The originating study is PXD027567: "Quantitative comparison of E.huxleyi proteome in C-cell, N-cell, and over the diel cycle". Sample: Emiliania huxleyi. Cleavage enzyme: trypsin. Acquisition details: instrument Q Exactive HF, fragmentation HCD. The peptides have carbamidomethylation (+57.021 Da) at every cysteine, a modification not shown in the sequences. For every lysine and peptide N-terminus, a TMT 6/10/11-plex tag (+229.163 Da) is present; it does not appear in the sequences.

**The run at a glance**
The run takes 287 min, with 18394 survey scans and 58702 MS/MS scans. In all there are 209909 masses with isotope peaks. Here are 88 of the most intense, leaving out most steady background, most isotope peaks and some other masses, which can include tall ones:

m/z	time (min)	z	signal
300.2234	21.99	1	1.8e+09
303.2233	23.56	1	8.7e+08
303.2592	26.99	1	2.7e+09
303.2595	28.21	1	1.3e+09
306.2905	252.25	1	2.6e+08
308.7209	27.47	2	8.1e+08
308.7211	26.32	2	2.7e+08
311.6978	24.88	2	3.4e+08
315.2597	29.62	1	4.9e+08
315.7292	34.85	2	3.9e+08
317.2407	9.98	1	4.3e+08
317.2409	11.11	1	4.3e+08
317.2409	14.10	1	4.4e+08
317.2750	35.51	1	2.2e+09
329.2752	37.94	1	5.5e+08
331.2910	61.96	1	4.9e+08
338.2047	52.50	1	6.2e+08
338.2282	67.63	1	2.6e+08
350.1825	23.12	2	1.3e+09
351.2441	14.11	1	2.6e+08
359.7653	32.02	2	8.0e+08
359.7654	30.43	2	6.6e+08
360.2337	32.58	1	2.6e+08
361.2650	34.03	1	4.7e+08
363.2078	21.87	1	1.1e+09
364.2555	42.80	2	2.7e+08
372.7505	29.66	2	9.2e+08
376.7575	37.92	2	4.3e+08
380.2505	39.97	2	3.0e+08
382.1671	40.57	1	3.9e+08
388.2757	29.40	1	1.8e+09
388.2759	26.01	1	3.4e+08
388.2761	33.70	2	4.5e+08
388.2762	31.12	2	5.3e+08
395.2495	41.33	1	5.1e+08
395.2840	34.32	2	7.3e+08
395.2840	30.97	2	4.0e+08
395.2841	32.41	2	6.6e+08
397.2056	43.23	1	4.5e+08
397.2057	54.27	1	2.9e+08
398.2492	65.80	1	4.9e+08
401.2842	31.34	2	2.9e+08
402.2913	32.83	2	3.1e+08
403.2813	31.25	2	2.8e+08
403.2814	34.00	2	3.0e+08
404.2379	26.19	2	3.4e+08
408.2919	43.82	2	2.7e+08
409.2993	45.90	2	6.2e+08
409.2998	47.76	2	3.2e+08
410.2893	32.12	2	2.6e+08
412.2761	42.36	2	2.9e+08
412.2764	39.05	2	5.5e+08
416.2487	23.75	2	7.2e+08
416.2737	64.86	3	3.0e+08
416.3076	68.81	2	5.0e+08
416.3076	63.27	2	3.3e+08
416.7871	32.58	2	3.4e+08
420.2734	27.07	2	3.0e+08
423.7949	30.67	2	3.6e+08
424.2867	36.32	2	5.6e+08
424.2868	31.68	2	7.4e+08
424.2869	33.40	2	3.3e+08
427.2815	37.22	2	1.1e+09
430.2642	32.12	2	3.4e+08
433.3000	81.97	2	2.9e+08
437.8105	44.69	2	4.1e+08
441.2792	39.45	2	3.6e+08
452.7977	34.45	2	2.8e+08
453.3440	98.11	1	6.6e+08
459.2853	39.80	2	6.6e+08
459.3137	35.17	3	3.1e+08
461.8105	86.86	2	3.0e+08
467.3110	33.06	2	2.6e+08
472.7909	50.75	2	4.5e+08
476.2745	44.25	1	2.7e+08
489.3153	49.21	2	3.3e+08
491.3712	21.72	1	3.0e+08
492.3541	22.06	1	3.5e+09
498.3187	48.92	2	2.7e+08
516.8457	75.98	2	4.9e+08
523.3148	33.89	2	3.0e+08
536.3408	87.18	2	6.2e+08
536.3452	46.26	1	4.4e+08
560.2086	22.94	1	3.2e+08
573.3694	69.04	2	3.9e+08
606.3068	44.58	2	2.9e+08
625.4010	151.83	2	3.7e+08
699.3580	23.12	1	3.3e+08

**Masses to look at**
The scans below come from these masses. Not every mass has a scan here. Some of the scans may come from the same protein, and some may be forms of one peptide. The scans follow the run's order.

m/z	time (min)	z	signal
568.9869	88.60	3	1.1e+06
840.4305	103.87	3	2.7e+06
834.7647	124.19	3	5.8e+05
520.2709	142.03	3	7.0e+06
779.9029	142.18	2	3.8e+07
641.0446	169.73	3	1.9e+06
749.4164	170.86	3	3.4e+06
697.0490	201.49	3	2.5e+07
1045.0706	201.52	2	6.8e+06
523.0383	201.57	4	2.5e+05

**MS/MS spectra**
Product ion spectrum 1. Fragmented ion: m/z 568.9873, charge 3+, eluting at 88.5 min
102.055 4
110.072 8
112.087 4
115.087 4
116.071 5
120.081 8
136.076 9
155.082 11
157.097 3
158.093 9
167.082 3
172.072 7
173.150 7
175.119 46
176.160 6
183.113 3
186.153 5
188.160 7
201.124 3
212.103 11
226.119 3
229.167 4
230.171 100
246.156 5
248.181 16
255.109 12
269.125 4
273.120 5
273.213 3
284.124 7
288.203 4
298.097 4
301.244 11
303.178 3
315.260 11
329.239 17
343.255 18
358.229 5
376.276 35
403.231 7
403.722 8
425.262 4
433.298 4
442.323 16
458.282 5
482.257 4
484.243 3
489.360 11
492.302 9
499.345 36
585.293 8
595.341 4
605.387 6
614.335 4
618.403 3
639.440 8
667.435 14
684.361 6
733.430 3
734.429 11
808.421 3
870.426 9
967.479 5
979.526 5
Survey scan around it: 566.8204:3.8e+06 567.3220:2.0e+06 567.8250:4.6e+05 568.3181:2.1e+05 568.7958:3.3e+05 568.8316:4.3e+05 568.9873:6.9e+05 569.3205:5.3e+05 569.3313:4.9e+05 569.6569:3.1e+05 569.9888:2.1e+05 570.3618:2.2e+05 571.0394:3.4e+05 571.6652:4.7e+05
Ions assigned:
  175.119 y1+
  288.203 y2+
  425.262 y3+
  585.293 y4+
  684.361 y5+
  870.426 y7+
  967.479 y8+
  484.243 y8++
  343.255 b1+
  442.323 b2+
  499.345 b3+
  667.435 b5+
  158.093 y1-NH3+
  315.260 a1+
  639.440 a5+
  226.119 int. GPA
  284.124 int. PGE
  102.055 E immonium
  110.072 H immonium
  112.087 R-NH3 immonium
  230.171 intact tag
Top candidate: IVGPAAPGEVCHIR
Reliability: 99%
Alternatives: none close
Source protein: a variant or close relative of ferredoxin--NADP(+) reductase (EMIHUDRAFT_432385, R1DUZ9)

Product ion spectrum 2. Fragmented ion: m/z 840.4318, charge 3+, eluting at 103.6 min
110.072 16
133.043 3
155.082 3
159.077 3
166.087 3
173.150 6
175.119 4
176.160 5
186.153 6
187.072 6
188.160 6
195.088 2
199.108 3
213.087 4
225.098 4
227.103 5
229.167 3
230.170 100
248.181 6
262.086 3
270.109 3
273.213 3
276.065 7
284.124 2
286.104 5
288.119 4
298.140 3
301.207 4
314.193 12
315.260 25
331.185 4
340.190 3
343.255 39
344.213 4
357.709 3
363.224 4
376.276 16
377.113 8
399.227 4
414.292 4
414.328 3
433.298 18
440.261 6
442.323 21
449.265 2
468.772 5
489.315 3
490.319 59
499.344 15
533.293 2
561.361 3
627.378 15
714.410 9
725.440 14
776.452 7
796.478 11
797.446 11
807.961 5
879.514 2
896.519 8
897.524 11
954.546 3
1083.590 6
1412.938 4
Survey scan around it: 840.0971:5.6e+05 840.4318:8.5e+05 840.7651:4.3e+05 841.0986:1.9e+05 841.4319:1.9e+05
Ions assigned:
  376.276 y1+
  433.298 y2+
  490.319 y3+
  627.378 y4+
  314.193 y4++
  714.410 y5+
  357.709 y5++
  343.255 b1+
  442.323 b2+
  499.344 b3+
  725.440 b5+
  796.478 b6+
  897.524 b7+
  954.546 b8+
  1083.590 b9+
  797.446 y6-CH4SO+
  896.519 y7-CH4SO+
  879.514 b7-H2O+
  315.260 a1+
  414.328 a2+
  155.082 int. GP
  159.077 int. TG
  187.072 int. GE
  195.088 int. HG
  199.108 int. PE-CO
  225.098 int. SH
  227.103 int. PE
  262.086 int. TC
  270.109 int. TGE-H2O
  276.065 int. CD
  284.124 int. GPE
  288.119 int. TGE
  298.140 int. PEA
  377.113 int. TCD
  110.072 H immonium
  133.043 C(cam) immonium
  230.170 intact tag
Top candidate: IVGPEATGETCDVVM[+15.9949]SHGGK with an M+1 precursor
Reliability: 99%
Alternatives: none close
Source protein: a variant or close relative of ferredoxin--NADP(+) reductase (EMIHUDRAFT_432385, R1DUZ9)

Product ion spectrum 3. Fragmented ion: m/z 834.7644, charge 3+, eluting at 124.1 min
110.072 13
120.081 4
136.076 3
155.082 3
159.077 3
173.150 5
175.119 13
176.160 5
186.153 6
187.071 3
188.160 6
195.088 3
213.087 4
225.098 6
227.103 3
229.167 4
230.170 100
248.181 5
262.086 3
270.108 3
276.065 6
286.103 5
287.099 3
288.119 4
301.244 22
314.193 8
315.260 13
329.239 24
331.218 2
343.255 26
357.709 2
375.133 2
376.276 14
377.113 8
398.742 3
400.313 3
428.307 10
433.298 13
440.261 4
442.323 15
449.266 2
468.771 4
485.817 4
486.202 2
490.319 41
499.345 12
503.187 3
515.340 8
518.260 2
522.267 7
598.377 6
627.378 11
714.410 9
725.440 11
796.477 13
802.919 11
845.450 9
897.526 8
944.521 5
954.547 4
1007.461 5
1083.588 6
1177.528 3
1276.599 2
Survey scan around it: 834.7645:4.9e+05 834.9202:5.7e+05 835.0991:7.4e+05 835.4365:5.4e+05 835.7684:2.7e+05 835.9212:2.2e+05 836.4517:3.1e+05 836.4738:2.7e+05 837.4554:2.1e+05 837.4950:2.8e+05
Ions assigned:
  376.276 y1+
  433.298 y2+
  490.319 y3+
  627.378 y4+
  314.193 y4++
  714.410 y5+
  357.709 y5++
  845.450 y6+
  944.521 y7+
  343.255 b1+
  442.323 b2+
  499.345 b3+
  725.440 b5+
  796.477 b6+
  897.526 b7+
  954.547 b8+
  1083.588 b9+
  315.260 a1+
  155.082 int. GP
  159.077 int. TG
  187.071 int. GE
  195.088 int. HG
  225.098 int. SH
  227.103 int. PE
  262.086 int. TC
  270.108 int. TGE-H2O
  276.065 int. CD
  288.119 int. TGE
  375.133 int. CDV
  377.113 int. TCD
  110.072 H immonium
  230.170 intact tag
Top candidate: IVGPEATGETCDVVMSHGGK
Reliability: 99%
Alternatives: none close
Source protein: a variant or close relative of ferredoxin--NADP(+) reductase (EMIHUDRAFT_432385, R1DUZ9)

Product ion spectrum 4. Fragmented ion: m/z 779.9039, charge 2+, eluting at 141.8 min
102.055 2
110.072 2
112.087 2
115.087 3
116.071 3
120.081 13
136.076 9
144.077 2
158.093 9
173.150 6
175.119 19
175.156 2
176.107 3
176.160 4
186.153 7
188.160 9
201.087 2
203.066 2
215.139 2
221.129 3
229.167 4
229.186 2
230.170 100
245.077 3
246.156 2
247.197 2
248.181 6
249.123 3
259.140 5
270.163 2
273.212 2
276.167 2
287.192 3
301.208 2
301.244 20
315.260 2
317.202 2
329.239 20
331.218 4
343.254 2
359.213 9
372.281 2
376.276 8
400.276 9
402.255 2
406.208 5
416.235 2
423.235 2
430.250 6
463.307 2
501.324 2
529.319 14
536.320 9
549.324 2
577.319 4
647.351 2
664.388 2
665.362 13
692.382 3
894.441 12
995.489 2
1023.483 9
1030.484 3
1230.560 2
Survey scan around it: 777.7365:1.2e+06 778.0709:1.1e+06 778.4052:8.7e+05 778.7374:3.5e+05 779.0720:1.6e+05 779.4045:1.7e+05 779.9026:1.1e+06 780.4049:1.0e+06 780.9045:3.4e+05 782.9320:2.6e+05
Ions assigned:
  175.119 y1+
  276.167 y2+
  423.235 y3+
  536.320 y4+
  665.362 y5+
  1030.484 y8+
  1230.560 y10+
  329.239 b1+
  400.276 b2+
  529.319 b3+
  692.382 b4+
  894.441 b6+
  1023.483 b7+
  158.093 y1-NH3+
  259.140 y2-NH3+
  406.208 y3-NH3+
  647.351 y5-H2O+
  301.244 a1+
  372.281 a2+
  501.324 a3+
  664.388 a4+
  995.489 a7+
  201.087 int. AE
  203.066 int. SD
  221.129 int. FT-CO
  245.077 int. DE
  249.123 int. FT
  102.055 E immonium
  112.087 R-NH3 immonium
  120.081 F immonium
  136.076 Y immonium
  230.170 intact tag
Top candidate: VAEYSDEIFTR
Reliability: 99%
Alternatives: none close
Source protein: a variant or close relative of ferredoxin--NADP(+) reductase (EMIHUDRAFT_432385, R1DUZ9)

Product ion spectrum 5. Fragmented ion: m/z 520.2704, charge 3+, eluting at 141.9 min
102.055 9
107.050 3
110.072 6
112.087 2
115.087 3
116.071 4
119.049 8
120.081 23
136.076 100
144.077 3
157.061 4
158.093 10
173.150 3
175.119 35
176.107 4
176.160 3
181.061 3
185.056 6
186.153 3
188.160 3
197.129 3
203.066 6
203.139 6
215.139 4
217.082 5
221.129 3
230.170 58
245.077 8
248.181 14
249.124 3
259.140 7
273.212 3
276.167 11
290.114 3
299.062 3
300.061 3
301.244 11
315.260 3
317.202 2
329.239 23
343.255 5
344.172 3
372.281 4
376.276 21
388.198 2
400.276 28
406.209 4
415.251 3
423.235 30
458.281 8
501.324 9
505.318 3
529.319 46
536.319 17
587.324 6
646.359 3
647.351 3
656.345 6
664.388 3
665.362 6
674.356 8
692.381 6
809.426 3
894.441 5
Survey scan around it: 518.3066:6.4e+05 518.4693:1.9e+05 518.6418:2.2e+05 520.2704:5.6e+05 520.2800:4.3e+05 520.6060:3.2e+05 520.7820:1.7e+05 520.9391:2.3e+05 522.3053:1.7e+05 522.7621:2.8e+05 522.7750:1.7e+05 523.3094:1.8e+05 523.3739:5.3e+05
Same neutral mass as scan 4, in a different charge state and at about the same time. The peaks in common include scan 4's b3+, b4+, b6+, y1+, y2+, y3+, y4+ and y5+.
Ions assigned:
  175.119 y1+
  276.167 y2+
  423.235 y3+
  536.319 y4+
  665.362 y5+
  329.239 b1+
  400.276 b2+
  529.319 b3+
  692.381 b4+
  894.441 b6+
  158.093 y1-NH3+
  259.140 y2-NH3+
  406.209 y3-NH3+
  647.351 y5-H2O+
  301.244 a1+
  372.281 a2+
  501.324 a3+
  664.388 a4+
  185.056 int. SD-H2O
  203.066 int. SD
  217.082 int. DE-CO
  221.129 int. FT-CO
  245.077 int. DE
  249.124 int. FT
  102.055 E immonium
  112.087 R-NH3 immonium
  120.081 F immonium
  136.076 Y immonium
  230.170 intact tag
Top candidate: VAEYSDEIFTR
Reliability: 99%
Alternatives: none close
Source protein: a variant or close relative of ferredoxin--NADP(+) reductase (EMIHUDRAFT_432385, R1DUZ9)

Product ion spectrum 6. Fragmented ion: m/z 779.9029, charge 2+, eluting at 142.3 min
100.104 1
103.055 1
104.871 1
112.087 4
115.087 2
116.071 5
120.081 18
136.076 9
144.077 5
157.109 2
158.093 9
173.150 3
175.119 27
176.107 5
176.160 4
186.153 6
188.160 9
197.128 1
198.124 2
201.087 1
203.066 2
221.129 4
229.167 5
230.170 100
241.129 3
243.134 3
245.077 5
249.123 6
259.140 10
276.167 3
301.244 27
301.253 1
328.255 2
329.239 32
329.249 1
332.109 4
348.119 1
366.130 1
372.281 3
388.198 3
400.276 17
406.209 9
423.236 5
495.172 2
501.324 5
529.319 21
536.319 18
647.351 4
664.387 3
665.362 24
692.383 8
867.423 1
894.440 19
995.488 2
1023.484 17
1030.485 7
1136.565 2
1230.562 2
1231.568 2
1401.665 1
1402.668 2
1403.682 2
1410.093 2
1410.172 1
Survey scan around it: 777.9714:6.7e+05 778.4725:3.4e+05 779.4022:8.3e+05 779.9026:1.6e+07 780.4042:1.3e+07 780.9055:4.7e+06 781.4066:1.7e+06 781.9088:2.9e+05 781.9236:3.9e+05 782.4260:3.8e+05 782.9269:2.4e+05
Same neutral mass as scan 5, in a different charge state and at about the same time. The peaks in common include that scan's b3+, b4+, b6+, y1+, y2+, y3+, y4+ and y5+.
Ions assigned:
  175.119 y1+
  276.167 y2+
  423.236 y3+
  536.319 y4+
  665.362 y5+
  867.423 y7+
  1030.485 y8+
  1230.562 y10+
  329.239 b1+
  400.276 b2+
  529.319 b3+
  692.383 b4+
  894.440 b6+
  1023.484 b7+
  1136.565 b8+
  157.109 y1-H2O+
  158.093 y1-NH3+
  259.140 y2-NH3+
  406.209 y3-NH3+
  647.351 y5-H2O+
  301.244 a1+
  372.281 a2+
  501.324 a3+
  664.387 a4+
  995.488 a7+
  201.087 int. AE
  203.066 int. SD
  221.129 int. FT-CO
  243.134 int. EI
  245.077 int. DE
  249.123 int. FT
  332.109 int. SDE
  348.119 int. YSD-H2O
  366.130 int. YSD
  495.172 int. EYSD
  112.087 R-NH3 immonium
  120.081 F immonium
  136.076 Y immonium
  230.170 intact tag
  1231.568 y10+ iso1
Top candidate: VAEYSDEIFTR
Reliability: 99%
Alternatives: none close
Source protein: a variant or close relative of ferredoxin--NADP(+) reductase (EMIHUDRAFT_432385, R1DUZ9)

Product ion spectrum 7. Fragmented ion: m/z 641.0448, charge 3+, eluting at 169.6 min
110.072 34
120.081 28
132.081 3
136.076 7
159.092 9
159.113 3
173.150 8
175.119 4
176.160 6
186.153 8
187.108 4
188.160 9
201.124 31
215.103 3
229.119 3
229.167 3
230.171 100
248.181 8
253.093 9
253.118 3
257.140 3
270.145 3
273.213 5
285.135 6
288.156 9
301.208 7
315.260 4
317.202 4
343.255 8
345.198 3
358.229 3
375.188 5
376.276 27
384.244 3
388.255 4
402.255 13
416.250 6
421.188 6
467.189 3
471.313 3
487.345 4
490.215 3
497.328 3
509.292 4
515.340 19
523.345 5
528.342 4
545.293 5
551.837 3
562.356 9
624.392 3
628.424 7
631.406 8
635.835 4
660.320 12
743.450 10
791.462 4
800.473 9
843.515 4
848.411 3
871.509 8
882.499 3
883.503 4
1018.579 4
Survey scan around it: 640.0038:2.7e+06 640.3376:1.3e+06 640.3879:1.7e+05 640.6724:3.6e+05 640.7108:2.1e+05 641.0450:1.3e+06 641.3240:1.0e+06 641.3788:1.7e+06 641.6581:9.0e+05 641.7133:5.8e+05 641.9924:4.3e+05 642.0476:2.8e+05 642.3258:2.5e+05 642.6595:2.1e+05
Ions assigned:
  376.276 y1+
  562.356 y2+
  791.462 y4+
  631.406 y6++
  416.250 b1+
  545.293 b2+
  660.320 b3+
  509.292 b4++
  388.255 a1+
  159.092 W immonium
  230.171 intact tag
Top candidate: WEDKLTQWK
Reliability: 99%
Alternatives: none close
Source protein: a variant or close relative of ferredoxin--NADP(+) reductase (EMIHUDRAFT_432385, R1DUZ9)

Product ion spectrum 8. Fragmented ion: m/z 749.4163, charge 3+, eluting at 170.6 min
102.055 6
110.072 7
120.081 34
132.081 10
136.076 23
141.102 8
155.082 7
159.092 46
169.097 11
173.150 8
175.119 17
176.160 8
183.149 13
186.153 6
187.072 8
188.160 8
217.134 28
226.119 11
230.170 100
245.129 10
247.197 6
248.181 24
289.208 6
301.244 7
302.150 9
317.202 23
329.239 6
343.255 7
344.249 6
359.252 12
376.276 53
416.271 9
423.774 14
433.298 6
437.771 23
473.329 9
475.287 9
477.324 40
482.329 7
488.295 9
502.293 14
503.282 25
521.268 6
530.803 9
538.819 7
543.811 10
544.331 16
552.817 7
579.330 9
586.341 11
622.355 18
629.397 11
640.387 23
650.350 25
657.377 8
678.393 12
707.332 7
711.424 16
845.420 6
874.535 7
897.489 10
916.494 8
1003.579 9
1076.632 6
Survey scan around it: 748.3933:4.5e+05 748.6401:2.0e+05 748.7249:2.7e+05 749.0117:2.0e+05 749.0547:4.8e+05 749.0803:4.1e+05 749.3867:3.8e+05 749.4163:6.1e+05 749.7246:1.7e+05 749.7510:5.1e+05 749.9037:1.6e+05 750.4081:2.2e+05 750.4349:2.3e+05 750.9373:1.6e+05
Ions assigned:
  376.276 y1+
  477.324 y2+
  640.387 y3+
  711.424 y4+
  897.489 y6+
  874.535 b5+
  437.771 b5++
  1003.579 b6+
  502.293 b6++
  552.817 b7++
  359.252 y1-NH3+
  482.329 b2-NH3+
  629.397 b3-NH3+
  543.811 b7-H2O++
  302.150 int. PFG
  102.055 E immonium
  120.081 F immonium
  136.076 Y immonium
  230.170 intact tag
Top candidate: RLFVEETPFGEAYTK with an M+1 precursor
Reliability: 98%
Alternatives: none close
Source protein: a variant or close relative of ferredoxin--NADP(+) reductase (EMIHUDRAFT_432385, R1DUZ9)

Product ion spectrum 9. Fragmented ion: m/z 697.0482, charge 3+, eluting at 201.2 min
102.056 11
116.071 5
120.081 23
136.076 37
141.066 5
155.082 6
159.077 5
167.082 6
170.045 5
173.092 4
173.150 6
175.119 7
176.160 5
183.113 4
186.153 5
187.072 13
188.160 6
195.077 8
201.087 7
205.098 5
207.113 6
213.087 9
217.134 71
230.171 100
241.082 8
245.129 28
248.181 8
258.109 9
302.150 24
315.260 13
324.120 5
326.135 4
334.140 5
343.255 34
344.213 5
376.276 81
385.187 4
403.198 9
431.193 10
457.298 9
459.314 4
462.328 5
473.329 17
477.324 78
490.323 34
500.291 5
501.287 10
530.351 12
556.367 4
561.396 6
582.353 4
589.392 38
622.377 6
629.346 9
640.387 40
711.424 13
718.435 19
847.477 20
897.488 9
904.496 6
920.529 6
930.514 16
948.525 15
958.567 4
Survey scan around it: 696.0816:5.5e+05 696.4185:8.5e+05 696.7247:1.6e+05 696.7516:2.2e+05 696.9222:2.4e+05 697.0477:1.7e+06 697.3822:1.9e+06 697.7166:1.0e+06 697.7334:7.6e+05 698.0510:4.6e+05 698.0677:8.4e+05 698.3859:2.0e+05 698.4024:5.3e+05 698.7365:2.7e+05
Ions assigned:
  376.276 y1+
  477.324 y2+
  640.387 y3+
  711.424 y4+
  897.488 y6+
  343.255 b1+
  490.323 b2+
  589.392 b3+
  718.435 b4+
  847.477 b5+
  948.525 b6+
  459.314 y2-H2O+
  622.377 y3-H2O+
  930.514 b6-H2O+
  315.260 a1+
  462.328 a2+
  561.396 a3+
  920.529 a6+
  159.077 int. GE-CO
  173.092 int. EA-CO
  187.072 int. GE
  201.087 int. EA
  205.098 int. FG
  217.134 int. PF-CO
  245.129 int. PF
  258.109 int. GEA
  302.150 int. PFG
  334.140 int. FGE
  403.198 int. TPFG
  431.193 int. PFGE
  102.056 E immonium
  120.081 F immonium
  136.076 Y immonium
  230.171 intact tag
Top candidate: LFVEETPFGEAYTK
Reliability: 99%
Alternatives: none close
Source protein: a variant or close relative of ferredoxin--NADP(+) reductase (EMIHUDRAFT_432385, R1DUZ9)

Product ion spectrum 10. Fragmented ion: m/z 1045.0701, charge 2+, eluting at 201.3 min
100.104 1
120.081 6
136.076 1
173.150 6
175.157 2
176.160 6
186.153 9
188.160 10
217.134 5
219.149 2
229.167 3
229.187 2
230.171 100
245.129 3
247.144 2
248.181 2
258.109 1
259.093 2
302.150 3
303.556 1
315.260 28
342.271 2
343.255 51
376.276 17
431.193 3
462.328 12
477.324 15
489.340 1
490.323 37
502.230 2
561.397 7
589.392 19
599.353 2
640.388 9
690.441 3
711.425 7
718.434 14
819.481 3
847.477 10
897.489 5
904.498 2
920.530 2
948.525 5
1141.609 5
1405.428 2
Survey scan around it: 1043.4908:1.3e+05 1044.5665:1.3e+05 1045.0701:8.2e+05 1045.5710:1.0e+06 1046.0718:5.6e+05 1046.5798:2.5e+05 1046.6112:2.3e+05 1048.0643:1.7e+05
The same neutral mass as scan 9, in a different charge state and at about the same time. Shared peaks include scan 9's b4+, b5+, b6+, y1+, y2+, y3+, y4+ and y6+.
Ions assigned:
  376.276 y1+
  477.324 y2+
  640.388 y3+
  711.425 y4+
  897.489 y6+
  1141.609 y8+
  343.255 b1+
  490.323 b2+
  589.392 b3+
  718.434 b4+
  847.477 b5+
  948.525 b6+
  315.260 a1+
  462.328 a2+
  561.397 a3+
  690.441 a4+
  819.481 a5+
  920.530 a6+
  217.134 int. PF-CO
  219.149 int. FV-CO
  245.129 int. PF
  247.144 int. FV
  258.109 int. GEA
  259.093 int. EE
  302.150 int. PFG
  431.193 int. PFGE
  502.230 int. PFGEA
  120.081 F immonium
  136.076 Y immonium
  230.171 intact tag
Top candidate: LFVEETPFGEAYTK
Reliability: 99%
Alternatives: none close
Source protein: a variant or close relative of ferredoxin--NADP(+) reductase (EMIHUDRAFT_432385, R1DUZ9)

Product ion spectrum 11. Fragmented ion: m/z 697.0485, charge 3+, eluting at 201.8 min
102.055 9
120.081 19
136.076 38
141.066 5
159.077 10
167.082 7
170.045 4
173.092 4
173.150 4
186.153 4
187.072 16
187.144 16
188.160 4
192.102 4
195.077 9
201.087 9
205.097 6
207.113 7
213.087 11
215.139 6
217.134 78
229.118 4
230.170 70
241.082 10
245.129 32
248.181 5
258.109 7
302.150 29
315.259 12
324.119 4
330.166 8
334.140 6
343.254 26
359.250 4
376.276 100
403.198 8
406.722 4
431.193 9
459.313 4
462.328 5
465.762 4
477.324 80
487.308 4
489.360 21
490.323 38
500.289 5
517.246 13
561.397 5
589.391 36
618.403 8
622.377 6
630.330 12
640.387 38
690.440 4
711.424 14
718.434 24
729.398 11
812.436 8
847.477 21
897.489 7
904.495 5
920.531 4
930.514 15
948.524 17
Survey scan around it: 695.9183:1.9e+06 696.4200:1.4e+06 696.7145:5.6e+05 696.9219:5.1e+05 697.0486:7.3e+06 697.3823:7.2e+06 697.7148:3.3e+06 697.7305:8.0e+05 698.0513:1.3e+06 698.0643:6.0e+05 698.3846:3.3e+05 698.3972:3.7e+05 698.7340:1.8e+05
The same precursor as scan 9. The peaks in common include that scan's b4+, b5+, b6+, y1+, y2+, y3+, y4+ and y6+.
Ions assigned:
  376.276 y1+
  477.324 y2+
  640.387 y3+
  711.424 y4+
  897.489 y6+
  343.254 b1+
  490.323 b2+
  589.391 b3+
  718.434 b4+
  847.477 b5+
  948.524 b6+
  359.250 y1-NH3+
  459.313 y2-H2O+
  622.377 y3-H2O+
  930.514 b6-H2O+
  315.259 a1+
  462.328 a2+
  561.397 a3+
  690.440 a4+
  920.531 a6+
  159.077 int. GE-CO
  173.092 int. EA-CO
  187.072 int. GE
  201.087 int. EA
  205.097 int. FG
  217.134 int. PF-CO
  229.118 int. VE
  245.129 int. PF
  258.109 int. GEA
  302.150 int. PFG
  334.140 int. FGE
  403.198 int. TPFG
  431.193 int. PFGE
  102.055 E immonium
  120.081 F immonium
  136.076 Y immonium
  230.170 intact tag
Top candidate: LFVEETPFGEAYTK
Reliability: 99%
Alternatives: none close
Source protein: a variant or close relative of ferredoxin--NADP(+) reductase (EMIHUDRAFT_432385, R1DUZ9)

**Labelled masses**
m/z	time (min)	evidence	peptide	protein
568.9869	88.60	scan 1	IVGPAAPGEVCHIR	a variant or close relative of ferredoxin--NADP(+) reductase (R1DUZ9)
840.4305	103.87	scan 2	IVGPEATGETCDVVM[+15.9949]SHGGK with an M+1 precursor	a variant or close relative of ferredoxin--NADP(+) reductase (R1DUZ9)
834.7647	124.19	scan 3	IVGPEATGETCDVVMSHGGK	a variant or close relative of ferredoxin--NADP(+) reductase (R1DUZ9)
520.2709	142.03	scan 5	VAEYSDEIFTR	a variant or close relative of ferredoxin--NADP(+) reductase (R1DUZ9)
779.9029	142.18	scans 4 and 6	VAEYSDEIFTR	a variant or close relative of ferredoxin--NADP(+) reductase (R1DUZ9)
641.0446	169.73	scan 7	WEDKLTQWK	a variant or close relative of ferredoxin--NADP(+) reductase (R1DUZ9)
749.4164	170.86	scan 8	RLFVEETPFGEAYTK with an M+1 precursor	a variant or close relative of ferredoxin--NADP(+) reductase (R1DUZ9)
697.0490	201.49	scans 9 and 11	LFVEETPFGEAYTK	a variant or close relative of ferredoxin--NADP(+) reductase (R1DUZ9)
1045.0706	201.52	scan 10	LFVEETPFGEAYTK	a variant or close relative of ferredoxin--NADP(+) reductase (R1DUZ9)
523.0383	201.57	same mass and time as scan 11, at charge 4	LFVEETPFGEAYTK	a variant or close relative of ferredoxin--NADP(+) reductase (R1DUZ9)

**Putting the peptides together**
- Scans 1, 2, 3, 4, 5, 6, 7, 8, 9, 10 and 11: 6 peptides of ferredoxin--NADP(+) reductase (EMIHUDRAFT_432385, R1DUZ9) or of its close relatives.